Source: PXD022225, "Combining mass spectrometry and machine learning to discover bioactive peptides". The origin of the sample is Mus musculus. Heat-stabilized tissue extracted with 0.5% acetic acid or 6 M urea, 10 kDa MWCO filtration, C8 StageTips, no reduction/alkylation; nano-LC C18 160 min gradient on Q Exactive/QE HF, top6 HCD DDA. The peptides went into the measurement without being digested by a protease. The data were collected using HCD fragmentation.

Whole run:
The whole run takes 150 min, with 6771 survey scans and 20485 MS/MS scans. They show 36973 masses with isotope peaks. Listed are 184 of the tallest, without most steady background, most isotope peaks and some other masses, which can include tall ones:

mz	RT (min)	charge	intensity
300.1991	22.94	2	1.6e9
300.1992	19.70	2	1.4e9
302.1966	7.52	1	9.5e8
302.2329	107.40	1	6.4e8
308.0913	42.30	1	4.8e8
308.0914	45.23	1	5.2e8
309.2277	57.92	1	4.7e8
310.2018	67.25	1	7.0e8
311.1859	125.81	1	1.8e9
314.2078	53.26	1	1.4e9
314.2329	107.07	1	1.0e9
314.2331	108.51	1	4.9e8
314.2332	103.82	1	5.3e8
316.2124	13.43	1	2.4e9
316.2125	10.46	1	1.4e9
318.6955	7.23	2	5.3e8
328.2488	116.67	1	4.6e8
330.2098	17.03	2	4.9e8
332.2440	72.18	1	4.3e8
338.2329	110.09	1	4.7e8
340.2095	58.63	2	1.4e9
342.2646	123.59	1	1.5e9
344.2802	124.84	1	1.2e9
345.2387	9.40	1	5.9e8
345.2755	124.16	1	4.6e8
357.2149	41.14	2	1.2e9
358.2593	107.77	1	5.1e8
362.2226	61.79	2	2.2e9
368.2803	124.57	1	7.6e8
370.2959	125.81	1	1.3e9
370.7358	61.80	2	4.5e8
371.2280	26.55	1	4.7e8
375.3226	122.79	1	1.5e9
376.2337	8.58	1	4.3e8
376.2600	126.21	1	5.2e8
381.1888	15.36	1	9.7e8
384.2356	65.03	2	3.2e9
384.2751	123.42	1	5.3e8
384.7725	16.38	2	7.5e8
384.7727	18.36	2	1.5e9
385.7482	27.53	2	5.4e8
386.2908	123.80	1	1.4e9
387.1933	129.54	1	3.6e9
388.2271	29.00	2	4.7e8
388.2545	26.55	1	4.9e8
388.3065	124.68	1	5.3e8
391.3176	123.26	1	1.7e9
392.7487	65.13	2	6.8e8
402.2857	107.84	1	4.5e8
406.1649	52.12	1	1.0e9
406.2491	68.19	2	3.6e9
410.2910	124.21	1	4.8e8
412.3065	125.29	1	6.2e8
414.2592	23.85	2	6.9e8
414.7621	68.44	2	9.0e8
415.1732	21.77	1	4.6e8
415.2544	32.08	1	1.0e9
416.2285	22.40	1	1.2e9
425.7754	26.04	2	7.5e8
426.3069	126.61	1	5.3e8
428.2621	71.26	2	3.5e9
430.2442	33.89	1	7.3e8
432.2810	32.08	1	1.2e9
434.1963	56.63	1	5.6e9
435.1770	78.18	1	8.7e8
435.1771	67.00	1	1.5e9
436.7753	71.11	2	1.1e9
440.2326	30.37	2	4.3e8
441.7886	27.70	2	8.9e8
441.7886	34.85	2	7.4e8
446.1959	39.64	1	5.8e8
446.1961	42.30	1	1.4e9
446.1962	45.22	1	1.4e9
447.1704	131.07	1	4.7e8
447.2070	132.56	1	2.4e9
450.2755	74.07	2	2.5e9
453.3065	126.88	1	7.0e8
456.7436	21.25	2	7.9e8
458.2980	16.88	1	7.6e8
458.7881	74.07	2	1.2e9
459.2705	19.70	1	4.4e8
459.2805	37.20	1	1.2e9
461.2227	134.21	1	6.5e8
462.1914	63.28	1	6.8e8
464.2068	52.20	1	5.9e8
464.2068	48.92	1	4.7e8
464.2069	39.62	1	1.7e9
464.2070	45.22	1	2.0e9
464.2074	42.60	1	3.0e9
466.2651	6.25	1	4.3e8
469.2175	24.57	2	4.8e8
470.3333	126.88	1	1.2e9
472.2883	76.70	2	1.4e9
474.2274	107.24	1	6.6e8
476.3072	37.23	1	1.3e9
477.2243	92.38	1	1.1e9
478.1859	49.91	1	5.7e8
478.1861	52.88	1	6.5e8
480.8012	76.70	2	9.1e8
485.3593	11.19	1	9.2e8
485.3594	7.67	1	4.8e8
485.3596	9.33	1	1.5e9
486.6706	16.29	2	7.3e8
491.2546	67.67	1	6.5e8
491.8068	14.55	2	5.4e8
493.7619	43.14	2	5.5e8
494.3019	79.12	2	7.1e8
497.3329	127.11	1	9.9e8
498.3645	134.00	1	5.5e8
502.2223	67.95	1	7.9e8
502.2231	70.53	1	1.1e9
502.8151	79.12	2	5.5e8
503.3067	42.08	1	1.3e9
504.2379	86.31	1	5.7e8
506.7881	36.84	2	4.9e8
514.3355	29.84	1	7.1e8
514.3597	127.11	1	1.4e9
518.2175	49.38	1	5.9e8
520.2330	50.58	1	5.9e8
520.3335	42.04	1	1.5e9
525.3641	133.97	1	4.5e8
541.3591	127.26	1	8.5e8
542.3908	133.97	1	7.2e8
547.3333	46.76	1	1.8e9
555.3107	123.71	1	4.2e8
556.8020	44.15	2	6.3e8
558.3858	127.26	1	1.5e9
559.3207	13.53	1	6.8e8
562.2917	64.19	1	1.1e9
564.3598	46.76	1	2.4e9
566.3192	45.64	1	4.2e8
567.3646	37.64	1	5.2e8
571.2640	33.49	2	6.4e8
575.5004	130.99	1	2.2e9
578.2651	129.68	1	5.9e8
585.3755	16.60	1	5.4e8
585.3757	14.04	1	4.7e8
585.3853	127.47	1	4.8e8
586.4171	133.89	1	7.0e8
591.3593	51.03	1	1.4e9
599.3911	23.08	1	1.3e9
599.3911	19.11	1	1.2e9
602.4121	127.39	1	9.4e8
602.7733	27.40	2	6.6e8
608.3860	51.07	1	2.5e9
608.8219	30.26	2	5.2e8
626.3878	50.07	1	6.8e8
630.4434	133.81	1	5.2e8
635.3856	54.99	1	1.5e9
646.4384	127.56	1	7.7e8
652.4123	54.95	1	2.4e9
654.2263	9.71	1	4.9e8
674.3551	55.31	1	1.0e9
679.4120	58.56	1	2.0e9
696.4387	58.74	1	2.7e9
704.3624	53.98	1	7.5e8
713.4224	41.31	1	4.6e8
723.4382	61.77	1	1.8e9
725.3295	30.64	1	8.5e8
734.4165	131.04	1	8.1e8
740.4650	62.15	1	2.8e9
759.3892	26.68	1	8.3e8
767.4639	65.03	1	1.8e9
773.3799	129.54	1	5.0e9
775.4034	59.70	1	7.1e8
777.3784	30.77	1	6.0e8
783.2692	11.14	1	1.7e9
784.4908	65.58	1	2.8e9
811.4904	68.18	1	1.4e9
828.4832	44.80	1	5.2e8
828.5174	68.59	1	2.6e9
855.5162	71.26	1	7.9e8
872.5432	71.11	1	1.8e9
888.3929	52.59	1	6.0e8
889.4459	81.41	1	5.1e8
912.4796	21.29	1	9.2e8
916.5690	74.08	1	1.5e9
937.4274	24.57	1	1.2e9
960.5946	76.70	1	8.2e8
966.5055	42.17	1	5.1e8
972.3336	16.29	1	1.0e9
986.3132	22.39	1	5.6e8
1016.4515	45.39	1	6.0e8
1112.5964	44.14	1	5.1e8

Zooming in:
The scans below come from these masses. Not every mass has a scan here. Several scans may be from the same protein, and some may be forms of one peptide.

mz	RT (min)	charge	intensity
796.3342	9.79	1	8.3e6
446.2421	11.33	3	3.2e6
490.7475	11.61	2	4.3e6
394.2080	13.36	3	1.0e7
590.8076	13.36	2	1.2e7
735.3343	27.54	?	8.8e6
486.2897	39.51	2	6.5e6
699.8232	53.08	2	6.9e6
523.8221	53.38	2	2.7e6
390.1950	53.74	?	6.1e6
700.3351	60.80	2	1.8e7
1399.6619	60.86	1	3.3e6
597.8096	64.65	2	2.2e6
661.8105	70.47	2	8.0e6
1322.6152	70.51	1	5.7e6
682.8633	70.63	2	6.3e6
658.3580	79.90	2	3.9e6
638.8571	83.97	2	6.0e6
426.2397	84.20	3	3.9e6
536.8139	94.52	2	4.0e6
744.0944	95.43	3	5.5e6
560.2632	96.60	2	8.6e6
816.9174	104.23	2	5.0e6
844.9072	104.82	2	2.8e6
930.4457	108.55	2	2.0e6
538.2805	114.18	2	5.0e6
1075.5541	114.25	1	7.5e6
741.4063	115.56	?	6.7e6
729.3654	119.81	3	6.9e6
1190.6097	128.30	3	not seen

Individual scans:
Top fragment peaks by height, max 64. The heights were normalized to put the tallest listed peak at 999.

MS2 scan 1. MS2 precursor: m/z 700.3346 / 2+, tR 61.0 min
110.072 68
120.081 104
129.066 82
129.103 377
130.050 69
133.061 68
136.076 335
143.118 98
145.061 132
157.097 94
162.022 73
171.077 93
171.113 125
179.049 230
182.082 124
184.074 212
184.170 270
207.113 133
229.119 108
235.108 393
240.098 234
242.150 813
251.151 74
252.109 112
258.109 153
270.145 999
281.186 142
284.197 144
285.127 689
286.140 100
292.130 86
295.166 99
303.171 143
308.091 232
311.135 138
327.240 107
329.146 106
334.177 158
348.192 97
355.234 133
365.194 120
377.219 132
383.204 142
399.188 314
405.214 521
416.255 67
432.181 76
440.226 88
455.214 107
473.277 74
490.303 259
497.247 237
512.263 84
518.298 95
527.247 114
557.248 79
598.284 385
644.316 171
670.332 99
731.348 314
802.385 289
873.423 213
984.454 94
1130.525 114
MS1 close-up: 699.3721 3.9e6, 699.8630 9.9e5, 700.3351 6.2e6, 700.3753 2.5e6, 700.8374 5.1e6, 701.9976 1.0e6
Identified fragments:
* 133.06 = y(1)
* 383.20 = y(3)
* 440.23 = y(4)
* 497.25 = y(5)
* 644.32 = y(6)
* 731.35 = y(7)
* 802.39 = y(8)
* 873.42 = y(9)
* 1130.53 = y(11)
* 171.08 = b(2)
* 270.15 = b(3)
* 399.19 = b(4)
* 527.25 = b(5)
* 598.28 = b(6)
* 229.12 = y(2)-NH3
* 365.19 = y(3)-H2O
* 984.45 = y(10)-NH3
* 557.25 = y(11)-NH3++
* 242.15 = a(3)
* 252.11 = GGH internal
* 286.14 = GVE internal
* 292.13 = SFG internal
* 311.14 = EQA-H2O internal
* 329.15 = EQA internal
* 110.07 = imm(H)
* 120.08 = imm(F)
Leading candidate: (+42.01)-AGVEQAASFGGHLN
Est. probability: 99%
Source protein: Methionine aminopeptidase 2 (Metap2, O08663)

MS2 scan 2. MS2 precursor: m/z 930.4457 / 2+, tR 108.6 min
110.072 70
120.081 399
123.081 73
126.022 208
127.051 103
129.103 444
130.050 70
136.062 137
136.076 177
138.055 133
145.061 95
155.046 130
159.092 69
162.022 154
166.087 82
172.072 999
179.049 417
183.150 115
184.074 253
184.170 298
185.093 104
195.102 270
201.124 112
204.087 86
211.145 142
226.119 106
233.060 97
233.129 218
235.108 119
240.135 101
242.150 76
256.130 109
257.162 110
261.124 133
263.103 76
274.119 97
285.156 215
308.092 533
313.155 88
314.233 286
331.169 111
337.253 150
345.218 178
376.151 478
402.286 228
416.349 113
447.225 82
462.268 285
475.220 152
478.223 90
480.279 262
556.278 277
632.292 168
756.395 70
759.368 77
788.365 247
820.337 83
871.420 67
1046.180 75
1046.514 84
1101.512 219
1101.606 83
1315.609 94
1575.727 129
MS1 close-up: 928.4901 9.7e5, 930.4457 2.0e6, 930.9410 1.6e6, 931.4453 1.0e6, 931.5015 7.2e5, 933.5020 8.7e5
Identified fragments:
* 166.09 = y(1)
* 313.16 = y(2)
* 556.28 = y(4)
* 756.40 = y(6)
* 871.42 = y(7)
* 1101.51 = y(9)
* 1315.61 = y(11)
* 1575.73 = y(13)
* 788.37 = y(13)++
* 172.07 = b(2)
* 285.16 = b(3)
* 759.37 = b(7)
* 155.05 = b(2)-NH3
* 257.16 = a(3)
* 376.15 = PYD internal
* 475.22 = PYDV internal
* 120.08 = imm(F)
* 136.08 = imm(Y)
Leading candidate: GNLPYDVTEDSIKDFF
Est. probability: 90%
Source protein: Eukaryotic translation initiation factor 4B (Eif4b, Q8BGD9)

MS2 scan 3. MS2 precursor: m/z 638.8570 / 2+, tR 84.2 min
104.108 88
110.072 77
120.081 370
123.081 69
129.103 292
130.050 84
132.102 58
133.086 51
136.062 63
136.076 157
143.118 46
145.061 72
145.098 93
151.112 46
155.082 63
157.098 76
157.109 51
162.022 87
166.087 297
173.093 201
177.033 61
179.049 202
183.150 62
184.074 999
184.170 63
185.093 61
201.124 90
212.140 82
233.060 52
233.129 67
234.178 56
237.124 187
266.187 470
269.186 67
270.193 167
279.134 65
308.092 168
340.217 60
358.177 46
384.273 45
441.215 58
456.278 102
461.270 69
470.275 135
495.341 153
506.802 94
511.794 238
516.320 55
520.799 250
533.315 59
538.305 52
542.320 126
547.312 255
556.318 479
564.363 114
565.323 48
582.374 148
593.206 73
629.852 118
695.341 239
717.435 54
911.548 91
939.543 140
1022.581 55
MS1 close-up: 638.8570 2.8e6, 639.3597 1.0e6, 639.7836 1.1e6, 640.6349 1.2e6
Identified fragments:
* 166.09 = y(1)
* 237.12 = y(2)
* 695.34 = y(6)
* 270.19 = b(2)
* 495.34 = b(4)
* 582.37 = b(5)
* 340.22 = b(6)++
* 939.54 = b(8)
* 470.28 = b(8)++
* 520.80 = b(9)++
* 556.32 = b(10)++
* 564.36 = b(5)-H2O
* 461.27 = b(8)-H2O++
* 1022.58 = b(9)-H2O
* 511.79 = b(9)-H2O++
* 547.31 = b(10)-H2O++
* 911.55 = a(8)
* 629.85 = prec-H2O++
* 145.10 = TA-CO internal
* 155.08 = TA-H2O internal
* 157.10 = SP-CO internal
* 173.09 = TA internal
* 185.09 = SP internal
* 358.18 = PPY internal
* 120.08 = imm(F)
* 136.08 = imm(Y)
Leading candidate: RLPKSPPYTAF
Est. probability: 99%
Source protein: Eukaryotic translation initiation factor 4B (Eif4b, Q8BGD9)

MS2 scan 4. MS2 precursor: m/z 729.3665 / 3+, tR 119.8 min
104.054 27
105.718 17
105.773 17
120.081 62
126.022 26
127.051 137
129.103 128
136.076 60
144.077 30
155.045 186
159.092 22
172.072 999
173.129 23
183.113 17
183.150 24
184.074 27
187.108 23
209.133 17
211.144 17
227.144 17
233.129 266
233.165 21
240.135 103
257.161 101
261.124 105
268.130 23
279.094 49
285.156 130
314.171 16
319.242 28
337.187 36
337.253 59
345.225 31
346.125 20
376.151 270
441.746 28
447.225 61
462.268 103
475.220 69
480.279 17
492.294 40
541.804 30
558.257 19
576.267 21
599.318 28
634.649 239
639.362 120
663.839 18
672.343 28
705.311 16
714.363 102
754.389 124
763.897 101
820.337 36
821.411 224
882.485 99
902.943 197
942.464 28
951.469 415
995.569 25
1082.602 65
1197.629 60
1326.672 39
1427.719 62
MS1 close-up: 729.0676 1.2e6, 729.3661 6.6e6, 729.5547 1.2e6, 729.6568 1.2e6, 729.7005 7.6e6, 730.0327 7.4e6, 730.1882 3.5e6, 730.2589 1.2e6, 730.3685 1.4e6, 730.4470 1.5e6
Against scan 2, the neutral mass is about 326.20 Da heavier. The peaks in common include that scan's b(2) and b(3). Moved by the same mass: scan 2's y(1) to 492.29 (y(4) here), y(2) to 639.36 (y(5) here), y(4) to 882.49 (y(7) here), y(6) to 1082.60 (y(9) here), y(7) to 1197.63 (y(10) here).
Identified fragments:
* 345.23 = y(3)
* 492.29 = y(4)
* 639.36 = y(5)
* 754.39 = y(6)
* 882.49 = y(7)
* 441.75 = y(7)++
* 995.57 = y(8)
* 1082.60 = y(9)
* 541.80 = y(9)++
* 1197.63 = y(10)
* 599.32 = y(10)++
* 1326.67 = y(11)
* 663.84 = y(11)++
* 1427.72 = y(12)
* 714.36 = y(12)++
* 763.90 = y(13)++
* 821.41 = y(14)++
* 902.94 = y(15)++
* 951.47 = y(16)++
* 634.65 = y(16)+++
* 672.34 = y(17)+++
* 172.07 = b(2)
* 285.16 = b(3)
* 942.46 = y(16)-H2O++
* 155.05 = b(2)-NH3
* 268.13 = b(3)-NH3
* 144.08 = a(2)
* 257.16 = a(3)
* 183.15 = LP-CO internal
* 211.14 = LP internal
* 233.13 = PY-CO internal
* 261.12 = PY internal
* 346.13 = TED internal
* 376.15 = PYD internal
* 475.22 = PYDV internal
* 576.27 = PYDVT internal
* 705.31 = PYDVTE internal
* 120.08 = imm(F)
* 136.08 = imm(Y)
Leading candidate: GNLPYDVTEDSIKDFFRGL
Est. probability: 99%
Source protein: Eukaryotic translation initiation factor 4B (Eif4b, Q8BGD9)

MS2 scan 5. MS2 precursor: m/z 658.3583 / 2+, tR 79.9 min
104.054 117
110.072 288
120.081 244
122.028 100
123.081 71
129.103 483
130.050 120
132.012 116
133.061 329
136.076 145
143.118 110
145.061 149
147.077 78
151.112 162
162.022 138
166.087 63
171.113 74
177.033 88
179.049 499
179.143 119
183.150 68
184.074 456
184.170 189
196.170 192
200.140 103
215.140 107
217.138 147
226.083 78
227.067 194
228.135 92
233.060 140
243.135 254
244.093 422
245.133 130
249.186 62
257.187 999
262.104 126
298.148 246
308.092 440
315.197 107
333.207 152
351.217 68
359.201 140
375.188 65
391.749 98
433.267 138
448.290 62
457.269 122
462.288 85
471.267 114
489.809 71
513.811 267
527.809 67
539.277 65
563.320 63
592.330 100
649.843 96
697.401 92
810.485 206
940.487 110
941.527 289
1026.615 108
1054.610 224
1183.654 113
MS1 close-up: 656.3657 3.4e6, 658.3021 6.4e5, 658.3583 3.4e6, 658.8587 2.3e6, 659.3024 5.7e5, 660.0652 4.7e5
Identified fragments:
* 133.06 = y(1)
* 262.10 = y(2)
* 375.19 = y(3)
* 697.40 = b(6)
* 810.49 = b(7)
* 941.53 = b(8)
* 471.27 = b(8)++
* 1054.61 = b(9)
* 527.81 = b(9)++
* 1183.65 = b(10)
* 592.33 = b(10)++
* 244.09 = y(2)-H2O
* 1026.62 = a(9)
* 649.84 = prec-NH3++
* 104.05 = imm(M)
Leading candidate: (+42.01)-AGKRELLMLEN
Est. probability: 85%
Other possibilities: something else (15%)
Source protein: 2-aminomuconic semialdehyde dehydrogenase (Aldh8a1, Q8BH00)

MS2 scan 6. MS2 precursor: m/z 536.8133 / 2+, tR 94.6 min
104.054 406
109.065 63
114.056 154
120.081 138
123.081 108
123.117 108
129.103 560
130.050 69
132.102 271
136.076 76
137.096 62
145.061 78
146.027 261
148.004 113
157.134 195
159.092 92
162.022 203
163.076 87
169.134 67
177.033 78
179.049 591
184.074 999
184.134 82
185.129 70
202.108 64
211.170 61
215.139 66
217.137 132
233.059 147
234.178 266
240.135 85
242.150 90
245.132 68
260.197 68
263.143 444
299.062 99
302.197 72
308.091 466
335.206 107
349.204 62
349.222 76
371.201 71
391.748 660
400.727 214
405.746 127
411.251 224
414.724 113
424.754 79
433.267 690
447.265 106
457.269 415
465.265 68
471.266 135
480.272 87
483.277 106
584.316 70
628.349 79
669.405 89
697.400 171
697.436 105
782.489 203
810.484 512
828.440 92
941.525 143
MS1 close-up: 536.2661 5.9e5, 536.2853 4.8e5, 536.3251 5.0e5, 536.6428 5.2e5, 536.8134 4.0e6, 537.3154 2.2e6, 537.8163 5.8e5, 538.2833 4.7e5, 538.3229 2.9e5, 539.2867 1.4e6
Identified fragments:
* 132.10 = y(1)
* 263.14 = y(2)
* 240.14 = b(3)
* 584.32 = b(6)
* 697.40 = b(7)
* 349.20 = b(7)++
* 810.48 = b(8)
* 405.75 = b(8)++
* 941.53 = b(9)
* 471.27 = b(9)++
* 245.13 = y(2)-H2O
* 669.41 = a(7)
* 782.49 = a(8)
* 104.05 = imm(M)
Leading candidate: PAARTSLLML
Est. probability: 50%
Other possibilities: (+42.01)-AGKRELLML (35%); something else (15%)
Different peptides fit this precursor.

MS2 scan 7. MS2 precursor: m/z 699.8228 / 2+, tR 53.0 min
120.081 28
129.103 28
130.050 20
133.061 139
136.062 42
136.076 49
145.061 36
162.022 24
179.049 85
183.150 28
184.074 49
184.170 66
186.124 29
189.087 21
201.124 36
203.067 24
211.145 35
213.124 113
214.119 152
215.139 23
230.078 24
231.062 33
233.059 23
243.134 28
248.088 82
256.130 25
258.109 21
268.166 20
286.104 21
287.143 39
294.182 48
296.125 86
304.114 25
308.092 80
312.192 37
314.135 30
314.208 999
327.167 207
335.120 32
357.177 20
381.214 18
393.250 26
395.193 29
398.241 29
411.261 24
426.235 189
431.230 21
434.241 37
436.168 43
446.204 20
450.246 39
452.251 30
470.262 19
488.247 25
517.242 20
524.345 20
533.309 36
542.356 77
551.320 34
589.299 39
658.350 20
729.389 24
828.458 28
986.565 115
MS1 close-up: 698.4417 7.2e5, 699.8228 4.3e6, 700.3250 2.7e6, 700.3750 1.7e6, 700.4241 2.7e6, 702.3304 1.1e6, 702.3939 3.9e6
Identified fragments:
* 133.06 = y(1)
* 248.09 = y(2)
* 335.12 = y(3)
* 436.17 = y(4)
* 213.12 = b(2)
* 327.17 = b(3)
* 426.24 = b(4)
* 589.30 = b(5)
* 230.08 = y(2)-H2O
* 231.06 = y(2)-NH3
* 398.24 = a(4)
* 286.10 = TSD-H2O internal
* 304.11 = TSD internal
* 136.08 = imm(Y)
Leading candidate: (+42.01)-AVNVYSTSVTSDN
Est. probability: 99%
Source protein: Microtubule-associated protein RP/EB family member 1 (Mapre1, Q61166)

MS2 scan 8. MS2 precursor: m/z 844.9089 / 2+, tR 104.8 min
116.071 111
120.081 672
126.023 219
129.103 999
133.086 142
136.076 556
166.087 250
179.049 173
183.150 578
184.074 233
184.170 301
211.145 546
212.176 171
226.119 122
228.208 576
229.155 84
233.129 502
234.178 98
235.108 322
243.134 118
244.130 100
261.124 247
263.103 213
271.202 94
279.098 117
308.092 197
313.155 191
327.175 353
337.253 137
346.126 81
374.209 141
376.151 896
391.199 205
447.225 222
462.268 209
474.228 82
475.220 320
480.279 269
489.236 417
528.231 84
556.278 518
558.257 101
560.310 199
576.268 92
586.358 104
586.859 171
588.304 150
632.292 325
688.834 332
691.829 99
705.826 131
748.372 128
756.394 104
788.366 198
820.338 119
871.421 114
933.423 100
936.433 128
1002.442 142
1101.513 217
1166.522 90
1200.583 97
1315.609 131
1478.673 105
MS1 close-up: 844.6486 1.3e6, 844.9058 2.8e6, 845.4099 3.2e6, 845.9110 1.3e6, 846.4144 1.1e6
Relative to scan 2, this peptide measures about 171.07 Da lighter. Shared peaks include that scan's y(1), y(2), y(4), y(6), y(7), y(9), y(11) and y(13)++. Moved by the same mass: that scan's b(7) to 588.30 (b(5) here).
Identified fragments:
* 166.09 = y(1)
* 313.16 = y(2)
* 556.28 = y(4)
* 756.39 = y(6)
* 871.42 = y(7)
* 1101.51 = y(9)
* 1200.58 = y(10)
* 1315.61 = y(11)
* 1478.67 = y(12)
* 788.37 = y(13)++
* 211.15 = b(2)
* 374.21 = b(3)
* 489.24 = b(4)
* 588.30 = b(5)
* 933.42 = b(8)
* 688.83 = b(12)++
* 1002.44 = b(9)-H2O
* 183.15 = a(2)
* 560.31 = a(5)
* 346.13 = TED internal
* 376.15 = PYD internal
* 391.20 = KDF internal
* 475.22 = PYDV internal
* 576.27 = PYDVT internal
* 120.08 = imm(F)
* 136.08 = imm(Y)
Leading candidate: LPYDVTEDSIKDFF
Est. probability: 99%
Source protein: Eukaryotic translation initiation factor 4B (Eif4b, Q8BGD9)

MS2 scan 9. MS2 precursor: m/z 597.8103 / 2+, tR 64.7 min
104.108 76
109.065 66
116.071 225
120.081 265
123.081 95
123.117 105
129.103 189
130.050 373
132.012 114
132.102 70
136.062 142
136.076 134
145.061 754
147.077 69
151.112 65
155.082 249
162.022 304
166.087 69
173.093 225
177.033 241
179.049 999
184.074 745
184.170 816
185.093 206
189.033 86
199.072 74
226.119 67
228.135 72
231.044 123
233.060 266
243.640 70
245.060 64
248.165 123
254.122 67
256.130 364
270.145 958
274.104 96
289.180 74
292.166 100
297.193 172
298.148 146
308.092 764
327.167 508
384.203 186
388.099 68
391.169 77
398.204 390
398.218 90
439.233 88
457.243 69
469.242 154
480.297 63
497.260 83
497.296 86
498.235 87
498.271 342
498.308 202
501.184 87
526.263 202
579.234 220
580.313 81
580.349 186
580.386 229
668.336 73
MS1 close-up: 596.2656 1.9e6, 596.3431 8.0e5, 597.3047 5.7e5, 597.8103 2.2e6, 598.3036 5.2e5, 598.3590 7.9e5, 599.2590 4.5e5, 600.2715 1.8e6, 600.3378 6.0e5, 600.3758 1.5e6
Identified fragments:
* 116.07 = y(1)
* 173.09 = y(2)
* 270.15 = y(3)
* 185.09 = b(2)
* 256.13 = b(3)
* 327.17 = b(4)
* 398.20 = b(5)
* 469.24 = b(6)
* 526.26 = b(7)
* 668.34 = b(9)
* 155.08 = y(2)-H2O
* 580.31 = y(7)-H2O
* 228.14 = a(3)
* 498.27 = a(7)
Leading candidate: (+42.01)-AAAAAAGAASGLPGP
Est. probability: 99%
Source protein: Importin-9 (Ipo9, Q91YE6)

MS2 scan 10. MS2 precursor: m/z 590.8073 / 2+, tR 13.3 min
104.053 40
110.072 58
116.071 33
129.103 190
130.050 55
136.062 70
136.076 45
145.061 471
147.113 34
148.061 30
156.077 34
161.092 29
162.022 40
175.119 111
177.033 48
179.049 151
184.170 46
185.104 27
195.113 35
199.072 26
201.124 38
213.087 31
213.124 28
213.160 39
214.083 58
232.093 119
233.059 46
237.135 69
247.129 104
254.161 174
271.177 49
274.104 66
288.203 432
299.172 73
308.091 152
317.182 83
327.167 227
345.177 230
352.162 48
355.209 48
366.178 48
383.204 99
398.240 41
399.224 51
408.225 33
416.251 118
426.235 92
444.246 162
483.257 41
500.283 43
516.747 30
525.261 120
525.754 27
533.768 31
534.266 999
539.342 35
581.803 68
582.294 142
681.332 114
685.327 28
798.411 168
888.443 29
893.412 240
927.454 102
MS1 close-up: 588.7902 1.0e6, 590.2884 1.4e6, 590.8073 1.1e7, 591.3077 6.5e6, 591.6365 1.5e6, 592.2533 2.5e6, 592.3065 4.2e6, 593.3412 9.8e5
Identified fragments:
* 288.20 = y(2)
* 500.28 = y(4)
* 798.41 = y(7)
* 927.45 = y(8)
* 254.16 = b(2)
* 383.20 = b(3)
* 681.33 = b(6)
* 893.41 = b(8)
* 525.26 = b(9)++
* 271.18 = y(2)-NH3
* 483.26 = y(4)-NH3
* 533.77 = y(9)-NH3++
* 237.14 = b(2)-NH3
* 366.18 = b(3)-NH3
* 516.75 = b(9)-NH3++
* 355.21 = a(3)
* 581.80 = prec-H2O++
* 582.29 = prec-NH3++
Leading candidate: PREPSNPDRL
Est. probability: 99%
Source protein: Eukaryotic translation initiation factor 4B (Eif4b, Q8BGD9)

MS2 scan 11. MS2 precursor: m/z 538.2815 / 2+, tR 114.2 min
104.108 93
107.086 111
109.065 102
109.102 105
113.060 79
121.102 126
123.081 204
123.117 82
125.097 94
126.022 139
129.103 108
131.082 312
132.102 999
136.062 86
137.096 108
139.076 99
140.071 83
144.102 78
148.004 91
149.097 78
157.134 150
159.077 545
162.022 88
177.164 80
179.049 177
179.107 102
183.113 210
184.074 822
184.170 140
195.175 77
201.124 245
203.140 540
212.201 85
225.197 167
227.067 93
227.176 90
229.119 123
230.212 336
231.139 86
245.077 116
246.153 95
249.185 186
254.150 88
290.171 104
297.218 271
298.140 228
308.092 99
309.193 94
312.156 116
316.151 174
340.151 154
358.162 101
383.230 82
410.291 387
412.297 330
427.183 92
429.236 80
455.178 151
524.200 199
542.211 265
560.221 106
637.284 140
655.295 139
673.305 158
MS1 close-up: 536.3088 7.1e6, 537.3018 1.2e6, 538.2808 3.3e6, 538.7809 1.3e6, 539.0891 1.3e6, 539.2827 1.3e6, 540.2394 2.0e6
Identified fragments:
* 132.10 = y(1)
* 203.14 = y(2)
* 290.17 = y(3)
* 245.08 = b(2)
* 358.16 = b(3)
* 560.22 = b(5)
* 673.31 = b(6)
* 227.07 = b(2)-H2O
* 340.15 = b(3)-H2O
* 455.18 = b(4)-H2O
* 542.21 = b(5)-H2O
* 655.30 = b(6)-H2O
* 298.14 = LDS-H2O internal
* 316.15 = LDS internal
* 429.24 = LDSL internal
Leading candidate: EDLDSLLSAL
Est. probability: 99%
Source protein: Eukaryotic translation initiation factor 4B (Eif4b, Q8BGD9)

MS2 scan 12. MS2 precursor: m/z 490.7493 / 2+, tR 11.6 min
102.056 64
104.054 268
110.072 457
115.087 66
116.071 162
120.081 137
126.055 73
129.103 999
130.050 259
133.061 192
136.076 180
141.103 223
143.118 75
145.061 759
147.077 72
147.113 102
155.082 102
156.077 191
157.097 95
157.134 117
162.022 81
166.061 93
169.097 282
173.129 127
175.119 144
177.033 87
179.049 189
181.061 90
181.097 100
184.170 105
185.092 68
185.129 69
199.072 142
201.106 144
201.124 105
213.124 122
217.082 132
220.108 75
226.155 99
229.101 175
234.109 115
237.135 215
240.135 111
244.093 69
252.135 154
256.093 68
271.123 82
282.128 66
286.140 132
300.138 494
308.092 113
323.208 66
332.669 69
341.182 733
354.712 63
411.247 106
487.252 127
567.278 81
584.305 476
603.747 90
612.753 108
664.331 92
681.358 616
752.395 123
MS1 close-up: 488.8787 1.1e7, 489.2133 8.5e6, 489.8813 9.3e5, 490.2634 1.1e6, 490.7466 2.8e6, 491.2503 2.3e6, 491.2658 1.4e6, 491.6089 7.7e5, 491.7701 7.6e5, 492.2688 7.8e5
Identified fragments:
* 133.06 = y(1)
* 487.25 = y(4)
* 584.31 = y(5)
* 681.36 = y(6)
* 341.18 = y(6)++
* 752.40 = y(7)
* 229.10 = b(2)
* 300.14 = b(3)
* 244.09 = y(2)-H2O
* 567.28 = y(5)-NH3
* 664.33 = y(6)-NH3
* 332.67 = y(6)-NH3++
* 282.13 = b(3)-H2O
* 201.11 = a(2)
* 323.21 = PPK internal
* 102.06 = imm(E)
* 104.05 = imm(M)
Leading candidate: MPAPPPKEN
Est. probability: 99%
Source protein: Eukaryotic translation initiation factor 4B (Eif4b, Q8BGD9)

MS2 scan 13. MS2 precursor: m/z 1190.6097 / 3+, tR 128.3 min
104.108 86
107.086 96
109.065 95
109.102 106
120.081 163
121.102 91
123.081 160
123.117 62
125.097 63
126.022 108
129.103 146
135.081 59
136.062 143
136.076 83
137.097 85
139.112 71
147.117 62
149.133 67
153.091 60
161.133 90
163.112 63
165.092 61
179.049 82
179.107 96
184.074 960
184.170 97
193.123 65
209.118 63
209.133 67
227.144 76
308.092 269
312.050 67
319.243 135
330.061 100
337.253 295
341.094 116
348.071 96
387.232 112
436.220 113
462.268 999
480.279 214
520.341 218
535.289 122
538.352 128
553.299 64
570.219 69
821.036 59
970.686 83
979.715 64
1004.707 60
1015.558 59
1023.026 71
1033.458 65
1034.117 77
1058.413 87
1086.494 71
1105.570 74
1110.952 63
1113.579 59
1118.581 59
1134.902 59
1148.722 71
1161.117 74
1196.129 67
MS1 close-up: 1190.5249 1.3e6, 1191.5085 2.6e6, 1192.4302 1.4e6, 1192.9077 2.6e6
Identified fragments: nothing assigned
Leading candidate: unassigned

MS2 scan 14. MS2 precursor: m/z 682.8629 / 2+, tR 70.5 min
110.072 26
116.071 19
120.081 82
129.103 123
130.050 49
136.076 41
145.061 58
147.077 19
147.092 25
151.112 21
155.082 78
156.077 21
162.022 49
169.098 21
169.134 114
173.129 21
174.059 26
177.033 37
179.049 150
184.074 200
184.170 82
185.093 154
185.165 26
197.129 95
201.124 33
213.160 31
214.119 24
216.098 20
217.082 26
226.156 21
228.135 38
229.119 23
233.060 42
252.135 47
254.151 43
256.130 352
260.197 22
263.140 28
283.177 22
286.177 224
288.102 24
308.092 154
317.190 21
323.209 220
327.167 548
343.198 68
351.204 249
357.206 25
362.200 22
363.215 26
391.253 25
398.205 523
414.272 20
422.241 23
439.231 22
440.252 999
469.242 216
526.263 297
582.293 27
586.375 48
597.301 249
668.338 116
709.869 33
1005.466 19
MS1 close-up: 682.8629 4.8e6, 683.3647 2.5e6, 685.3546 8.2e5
Against scan 9, the neutral mass is about 170.11 Da heavier. Recurring here: scan 9's b(2), b(3), b(4), b(5), b(6), b(7) and b(9). Shifted by that mass: scan 9's y(1) to 286.18 (y(3) here), y(2) to 343.20 (y(4) here), y(3) to 440.25 (y(5) here).
Identified fragments:
* 286.18 = y(3)
* 343.20 = y(4)
* 440.25 = y(5)
* 185.09 = b(2)
* 256.13 = b(3)
* 327.17 = b(4)
* 398.21 = b(5)
* 469.24 = b(6)
* 526.26 = b(7)
* 597.30 = b(8)
* 668.34 = b(9)
* 228.14 = a(3)
* 145.06 = SG internal
* 155.08 = PG internal
* 169.13 = PV-CO internal
* 197.13 = PV internal
* 214.12 = AAA internal
* 216.10 = ASG internal
* 252.14 = PGP internal
* 254.15 = GPV internal
* 351.20 = PGPV internal
Leading candidate: (+42.01)-AAAAAAGAASGLPGPVA
Est. probability: 99%
Source protein: Importin-9 (Ipo9, Q91YE6)

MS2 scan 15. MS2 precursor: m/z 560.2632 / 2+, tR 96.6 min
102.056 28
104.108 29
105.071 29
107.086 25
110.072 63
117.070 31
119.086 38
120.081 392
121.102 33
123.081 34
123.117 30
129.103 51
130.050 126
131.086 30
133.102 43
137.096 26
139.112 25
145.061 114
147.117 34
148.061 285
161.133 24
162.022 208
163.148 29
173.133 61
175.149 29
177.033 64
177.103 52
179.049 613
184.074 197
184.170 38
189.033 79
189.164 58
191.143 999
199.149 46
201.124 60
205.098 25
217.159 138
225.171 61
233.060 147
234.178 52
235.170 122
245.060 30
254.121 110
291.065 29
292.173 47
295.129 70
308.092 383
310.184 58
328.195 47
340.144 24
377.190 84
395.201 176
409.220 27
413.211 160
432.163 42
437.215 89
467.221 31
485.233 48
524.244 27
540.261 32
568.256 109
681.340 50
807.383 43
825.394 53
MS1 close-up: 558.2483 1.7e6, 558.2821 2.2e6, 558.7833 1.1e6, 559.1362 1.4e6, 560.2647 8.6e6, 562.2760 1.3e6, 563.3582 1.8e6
Identified fragments:
* 148.06 = y(1)
* 295.13 = y(2)
* 437.22 = b(4)
* 568.26 = b(5)
* 681.34 = b(6)
* 825.39 = b(8)
* 130.05 = y(1)-H2O
* 807.38 = b(8)-H2O
* 201.12 = a(2)
* 409.22 = a(4)
* 540.26 = a(5)
* 340.14 = AHM internal
* 102.06 = imm(E)
* 110.07 = imm(H)
* 120.08 = imm(F)
Leading candidate: DIAHMISGFE
Est. probability: 98%
Source protein: Proteasome subunit beta type-4 (Psmb4, P99026)

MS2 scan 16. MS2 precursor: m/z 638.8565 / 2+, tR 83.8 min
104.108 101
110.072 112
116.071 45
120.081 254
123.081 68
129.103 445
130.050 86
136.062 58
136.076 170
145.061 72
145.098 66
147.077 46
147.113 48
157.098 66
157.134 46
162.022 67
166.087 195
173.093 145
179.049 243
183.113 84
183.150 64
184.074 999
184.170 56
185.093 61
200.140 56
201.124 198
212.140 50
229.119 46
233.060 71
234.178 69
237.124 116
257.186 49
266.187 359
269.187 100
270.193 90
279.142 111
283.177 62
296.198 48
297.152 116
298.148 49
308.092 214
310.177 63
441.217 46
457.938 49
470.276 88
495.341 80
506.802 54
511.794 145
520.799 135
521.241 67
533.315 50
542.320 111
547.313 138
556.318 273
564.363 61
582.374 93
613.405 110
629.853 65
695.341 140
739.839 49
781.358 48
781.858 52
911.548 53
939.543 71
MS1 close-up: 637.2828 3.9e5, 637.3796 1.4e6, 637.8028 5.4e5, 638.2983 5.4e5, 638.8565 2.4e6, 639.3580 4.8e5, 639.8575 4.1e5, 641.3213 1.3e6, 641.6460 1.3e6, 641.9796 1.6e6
The same precursor as scan 3 and at about the same time. The peaks in common include scan 3's b(5), b(8), b(8)++, b(9)++, b(10)++, y(1), y(2) and y(6).
Identified fragments:
* 166.09 = y(1)
* 237.12 = y(2)
* 695.34 = y(6)
* 270.19 = b(2)
* 495.34 = b(4)
* 582.37 = b(5)
* 939.54 = b(8)
* 470.28 = b(8)++
* 520.80 = b(9)++
* 556.32 = b(10)++
* 564.36 = b(5)-H2O
* 283.18 = b(5)-NH3++
* 511.79 = b(9)-H2O++
* 547.31 = b(10)-H2O++
* 911.55 = a(8)
* 629.85 = prec-H2O++
* 120.08 = imm(F)
* 136.08 = imm(Y)
Leading candidate: RLPKSPPYTAF
Est. probability: 99%
Source protein: Eukaryotic translation initiation factor 4B (Eif4b, Q8BGD9)

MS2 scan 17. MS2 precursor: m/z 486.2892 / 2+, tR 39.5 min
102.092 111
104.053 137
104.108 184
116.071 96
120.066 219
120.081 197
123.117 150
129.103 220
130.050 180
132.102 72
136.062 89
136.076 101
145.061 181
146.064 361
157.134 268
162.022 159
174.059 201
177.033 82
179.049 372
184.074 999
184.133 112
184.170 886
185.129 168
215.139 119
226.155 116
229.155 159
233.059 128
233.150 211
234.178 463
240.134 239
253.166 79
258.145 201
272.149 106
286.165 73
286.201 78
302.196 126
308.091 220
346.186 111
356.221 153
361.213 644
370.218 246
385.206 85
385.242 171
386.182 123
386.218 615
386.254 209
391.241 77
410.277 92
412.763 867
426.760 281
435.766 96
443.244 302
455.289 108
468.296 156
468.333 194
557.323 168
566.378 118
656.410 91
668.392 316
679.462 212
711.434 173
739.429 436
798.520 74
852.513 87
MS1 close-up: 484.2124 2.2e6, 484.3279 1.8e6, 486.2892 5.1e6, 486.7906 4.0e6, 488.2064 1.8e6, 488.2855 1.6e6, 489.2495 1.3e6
Identified fragments:
* 120.07 = y(1)
* 233.15 = y(2)
* 798.52 = y(7)
* 174.06 = b(1)
* 443.24 = b(3)
* 668.39 = b(5)
* 739.43 = b(6)
* 370.22 = b(6)++
* 852.51 = b(7)
* 426.76 = b(7)++
* 215.14 = y(2)-H2O
* 361.21 = b(6)-H2O++
* 146.06 = a(1)
* 711.43 = a(6)
* 410.28 = PKAL internal
* 104.05 = imm(M)
Leading candidate: (+42.01)-MLRPKALT
Est. probability: 99%
Source protein: Ragulator complex protein LAMTOR2 (Lamtor2, Q9JHS3)

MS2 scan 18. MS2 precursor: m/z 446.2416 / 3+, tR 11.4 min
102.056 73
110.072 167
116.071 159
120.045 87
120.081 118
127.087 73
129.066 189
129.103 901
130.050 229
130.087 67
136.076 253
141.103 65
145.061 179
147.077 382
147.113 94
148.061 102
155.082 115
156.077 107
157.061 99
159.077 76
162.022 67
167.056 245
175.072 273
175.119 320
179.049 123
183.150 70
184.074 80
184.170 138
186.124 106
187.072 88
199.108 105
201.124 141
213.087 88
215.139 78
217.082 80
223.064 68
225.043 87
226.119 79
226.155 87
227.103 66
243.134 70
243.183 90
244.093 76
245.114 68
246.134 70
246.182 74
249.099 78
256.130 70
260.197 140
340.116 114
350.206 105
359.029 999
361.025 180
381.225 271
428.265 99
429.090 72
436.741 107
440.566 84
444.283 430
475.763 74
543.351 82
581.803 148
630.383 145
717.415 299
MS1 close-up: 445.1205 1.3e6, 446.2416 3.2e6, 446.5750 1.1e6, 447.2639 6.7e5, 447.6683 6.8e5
Identified fragments: nothing assigned
Leading candidate: no reliable match

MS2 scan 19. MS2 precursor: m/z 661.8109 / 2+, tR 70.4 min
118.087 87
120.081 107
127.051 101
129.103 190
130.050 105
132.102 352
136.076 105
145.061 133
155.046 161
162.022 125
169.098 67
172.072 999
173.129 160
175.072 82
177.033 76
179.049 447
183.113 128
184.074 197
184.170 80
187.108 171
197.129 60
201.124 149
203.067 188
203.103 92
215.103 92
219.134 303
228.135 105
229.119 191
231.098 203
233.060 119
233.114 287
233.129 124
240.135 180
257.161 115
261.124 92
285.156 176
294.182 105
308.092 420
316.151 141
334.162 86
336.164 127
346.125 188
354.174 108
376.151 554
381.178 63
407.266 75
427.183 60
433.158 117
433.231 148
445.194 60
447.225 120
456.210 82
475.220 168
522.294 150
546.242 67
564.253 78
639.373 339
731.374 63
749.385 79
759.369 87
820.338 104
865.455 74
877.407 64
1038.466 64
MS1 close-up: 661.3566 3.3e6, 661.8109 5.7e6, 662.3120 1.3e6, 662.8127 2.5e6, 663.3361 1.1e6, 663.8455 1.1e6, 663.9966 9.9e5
Against scan 2, the neutral mass is about 537.27 Da lighter. Recurring here: scan 2's b(2), b(3) and b(7). Shifted by that mass: scan 2's y(9) to 564.25 (y(5) here), y(13) to 1038.47 (y(9) here).
Identified fragments:
* 132.10 = y(1)
* 219.13 = y(2)
* 334.16 = y(3)
* 564.25 = y(5)
* 1038.47 = y(9)
* 172.07 = b(2)
* 285.16 = b(3)
* 759.37 = b(7)
* 201.12 = y(2)-H2O
* 316.15 = y(3)-H2O
* 445.19 = y(4)-H2O
* 546.24 = y(5)-H2O
* 155.05 = b(2)-NH3
* 257.16 = a(3)
* 731.37 = a(7)
* 346.13 = TED internal
* 376.15 = PYD internal
* 433.16 = TEDS internal
* 475.22 = PYDV internal
* 136.08 = imm(Y)
Leading candidate: GNLPYDVTEDSI
Est. probability: 99%
Source protein: Eukaryotic translation initiation factor 4B (Eif4b, Q8BGD9)

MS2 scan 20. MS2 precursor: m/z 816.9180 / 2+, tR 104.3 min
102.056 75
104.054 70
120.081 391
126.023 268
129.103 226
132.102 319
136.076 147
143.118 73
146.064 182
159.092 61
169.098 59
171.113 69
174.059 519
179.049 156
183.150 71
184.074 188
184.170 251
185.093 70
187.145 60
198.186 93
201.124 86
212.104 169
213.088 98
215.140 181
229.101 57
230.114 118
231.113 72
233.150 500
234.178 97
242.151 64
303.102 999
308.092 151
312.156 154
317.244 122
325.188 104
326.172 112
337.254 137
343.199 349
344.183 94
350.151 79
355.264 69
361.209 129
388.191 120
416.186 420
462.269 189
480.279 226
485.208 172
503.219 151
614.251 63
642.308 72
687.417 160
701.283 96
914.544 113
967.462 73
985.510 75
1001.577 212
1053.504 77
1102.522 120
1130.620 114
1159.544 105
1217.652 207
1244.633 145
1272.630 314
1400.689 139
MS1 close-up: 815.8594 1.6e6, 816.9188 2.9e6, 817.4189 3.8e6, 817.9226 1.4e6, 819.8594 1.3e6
Identified fragments:
* 132.10 = y(1)
* 233.15 = y(2)
* 361.21 = y(3)
* 687.42 = y(6)
* 914.54 = y(8)
* 1001.58 = y(9)
* 1130.62 = y(10)
* 1217.65 = y(11)
* 174.06 = b(1)
* 303.10 = b(2)
* 416.19 = b(3)
* 503.22 = b(4)
* 1102.52 = b(9)
* 1159.54 = b(10)
* 1272.63 = b(11)
* 1400.69 = b(12)
* 215.14 = y(2)-H2O
* 343.20 = y(3)-H2O
* 344.18 = y(3)-NH3
* 485.21 = b(4)-H2O
* 614.25 = b(5)-H2O
* 701.28 = b(6)-H2O
* 146.06 = a(1)
* 388.19 = a(3)
* 1244.63 = a(11)
* 143.12 = GI-CO internal
* 171.11 = GI internal
* 201.12 = LS internal
* 212.10 = QT-H2O internal
* 230.11 = QT internal
* 242.15 = IQ internal
* 102.06 = imm(E)
* 104.05 = imm(M)
Leading candidate: (+42.01)-MELSESVQRGIQTL
Est. probability: 99%
Source protein: COMM domain-containing protein 3 (Commd3, Q63829)

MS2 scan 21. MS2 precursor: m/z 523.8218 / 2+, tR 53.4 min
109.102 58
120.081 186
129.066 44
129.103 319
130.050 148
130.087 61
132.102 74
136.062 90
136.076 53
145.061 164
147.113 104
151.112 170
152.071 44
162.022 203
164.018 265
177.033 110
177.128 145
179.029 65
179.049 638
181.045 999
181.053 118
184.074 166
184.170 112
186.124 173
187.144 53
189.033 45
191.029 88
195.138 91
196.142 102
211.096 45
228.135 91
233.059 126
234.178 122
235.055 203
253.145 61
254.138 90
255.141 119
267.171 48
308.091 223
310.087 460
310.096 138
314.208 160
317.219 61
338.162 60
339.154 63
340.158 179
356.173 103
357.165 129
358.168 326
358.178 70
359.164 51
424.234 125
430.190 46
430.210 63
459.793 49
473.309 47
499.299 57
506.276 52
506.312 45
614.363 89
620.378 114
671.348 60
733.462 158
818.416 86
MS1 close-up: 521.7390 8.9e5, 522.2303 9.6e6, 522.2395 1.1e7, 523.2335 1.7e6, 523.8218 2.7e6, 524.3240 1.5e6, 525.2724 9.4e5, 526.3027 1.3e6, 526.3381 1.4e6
Identified fragments:
* 147.11 = y(1)
* 317.22 = y(3)
* 473.31 = y(5)
* 620.38 = y(6)
* 733.46 = y(7)
* 459.79 = y(9)++
* 129.07 = b(2)
* 129.10 = y(1)-H2O
* 130.09 = y(1)-NH3
* 120.08 = imm(F)
Leading candidate: GAGKLFGVGLK
Est. probability: 90%
Source protein: Guanylate-binding protein 3 (Gbp3, Q61107)

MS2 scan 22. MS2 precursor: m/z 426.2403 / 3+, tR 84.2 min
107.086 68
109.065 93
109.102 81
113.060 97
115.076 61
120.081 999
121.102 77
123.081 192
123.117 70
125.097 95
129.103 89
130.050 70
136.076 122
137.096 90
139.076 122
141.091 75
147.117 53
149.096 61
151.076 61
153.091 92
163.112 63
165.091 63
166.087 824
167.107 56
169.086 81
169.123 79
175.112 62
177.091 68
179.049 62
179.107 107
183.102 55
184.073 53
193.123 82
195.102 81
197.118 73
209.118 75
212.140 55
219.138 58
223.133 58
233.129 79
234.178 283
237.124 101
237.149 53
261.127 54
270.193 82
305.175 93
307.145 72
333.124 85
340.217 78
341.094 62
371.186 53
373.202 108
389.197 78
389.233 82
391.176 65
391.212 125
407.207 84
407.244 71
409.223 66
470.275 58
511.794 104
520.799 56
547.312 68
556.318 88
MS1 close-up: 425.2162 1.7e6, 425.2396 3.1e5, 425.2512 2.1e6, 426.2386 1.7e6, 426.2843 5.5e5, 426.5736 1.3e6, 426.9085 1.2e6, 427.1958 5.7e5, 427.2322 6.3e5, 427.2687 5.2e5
Same neutral mass as scan 3, in a different charge state and at about the same time. Recurring here: that scan's b(2), b(6)++, b(8)++, b(9)++, b(10)++, y(1) and y(2).
Identified fragments:
* 166.09 = y(1)
* 237.12 = y(2)
* 270.19 = b(2)
* 340.22 = b(6)++
* 470.28 = b(8)++
* 520.80 = b(9)++
* 556.32 = b(10)++
* 511.79 = b(9)-H2O++
* 547.31 = b(10)-H2O++
* 120.08 = imm(F)
* 136.08 = imm(Y)
Leading candidate: RLPKSPPYTAF
Est. probability: 98%
Source protein: Eukaryotic translation initiation factor 4B (Eif4b, Q8BGD9)

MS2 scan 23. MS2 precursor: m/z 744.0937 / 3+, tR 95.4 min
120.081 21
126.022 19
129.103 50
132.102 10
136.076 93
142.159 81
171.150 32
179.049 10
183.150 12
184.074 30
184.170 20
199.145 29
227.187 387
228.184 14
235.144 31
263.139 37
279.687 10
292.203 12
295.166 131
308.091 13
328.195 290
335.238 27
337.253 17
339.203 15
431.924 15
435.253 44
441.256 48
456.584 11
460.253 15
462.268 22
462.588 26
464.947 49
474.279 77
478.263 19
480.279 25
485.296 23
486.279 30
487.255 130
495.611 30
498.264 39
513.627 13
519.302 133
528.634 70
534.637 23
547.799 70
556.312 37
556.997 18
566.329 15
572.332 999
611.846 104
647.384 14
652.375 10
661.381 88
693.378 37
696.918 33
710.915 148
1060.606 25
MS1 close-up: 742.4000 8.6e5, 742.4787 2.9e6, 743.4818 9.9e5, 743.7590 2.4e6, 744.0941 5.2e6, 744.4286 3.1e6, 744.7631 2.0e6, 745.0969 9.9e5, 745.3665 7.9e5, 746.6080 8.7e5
Identified fragments: nothing assigned
Leading candidate: no peptide assigned

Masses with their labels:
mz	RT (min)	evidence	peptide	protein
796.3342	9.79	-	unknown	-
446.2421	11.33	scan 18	unknown	-
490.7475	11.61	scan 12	MPAPPPKEN	Eif4b
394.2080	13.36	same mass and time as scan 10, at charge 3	PREPSNPDRL	Eif4b
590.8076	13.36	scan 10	PREPSNPDRL	Eif4b
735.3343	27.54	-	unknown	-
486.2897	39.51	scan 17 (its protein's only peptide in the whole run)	(+42.01)-MLRPKALT	Lamtor2 (rests on one peptide)
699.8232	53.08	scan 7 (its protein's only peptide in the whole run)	(+42.01)-AVNVYSTSVTSDN	Mapre1 (rests on one peptide)
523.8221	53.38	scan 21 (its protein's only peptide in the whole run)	GAGKLFGVGLK	Gbp3 (rests on one peptide)
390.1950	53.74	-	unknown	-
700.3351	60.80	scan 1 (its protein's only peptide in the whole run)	(+42.01)-AGVEQAASFGGHLN	Metap2 (rests on one peptide)
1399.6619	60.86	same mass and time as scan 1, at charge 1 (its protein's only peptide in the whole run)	(+42.01)-AGVEQAASFGGHLN	Metap2 (rests on one peptide)
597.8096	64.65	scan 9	(+42.01)-AAAAAAGAASGLPGP	Ipo9
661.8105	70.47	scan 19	GNLPYDVTEDSI	Eif4b
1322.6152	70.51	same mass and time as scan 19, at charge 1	GNLPYDVTEDSI	Eif4b
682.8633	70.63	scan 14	(+42.01)-AAAAAAGAASGLPGPVA	Ipo9
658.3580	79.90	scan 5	(+42.01)-AGKRELLMLEN	Aldh8a1
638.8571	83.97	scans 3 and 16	RLPKSPPYTAF	Eif4b
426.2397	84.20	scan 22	RLPKSPPYTAF	Eif4b
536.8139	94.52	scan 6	PAARTSLLML (only a guess)	-
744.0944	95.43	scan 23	unknown	-
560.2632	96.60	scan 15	DIAHMISGFE	Psmb4
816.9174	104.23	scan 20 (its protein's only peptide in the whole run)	(+42.01)-MELSESVQRGIQTL	Commd3 (rests on one peptide)
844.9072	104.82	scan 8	LPYDVTEDSIKDFF	Eif4b
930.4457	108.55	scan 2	GNLPYDVTEDSIKDFF	Eif4b
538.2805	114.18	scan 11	EDLDSLLSAL	Eif4b
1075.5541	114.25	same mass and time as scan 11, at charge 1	EDLDSLLSAL	Eif4b
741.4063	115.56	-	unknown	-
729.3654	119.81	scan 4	GNLPYDVTEDSIKDFFRGL	Eif4b
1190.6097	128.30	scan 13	unknown	-

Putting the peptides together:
- Scans 2, 3, 4, 8, 10, 11, 12, 16, 19 and 22: 8 peptides of Eukaryotic translation initiation factor 4B (Eif4b, Q8BGD9). These scans cover residues 89-99, 101-119, 127-136, 145-154 and 474-482 of its 611 residues.
- Scans 9 and 14: 2 peptides of Importin-9 (Ipo9, Q91YE6). These scans cover residues 2-18 of its 1041 residues.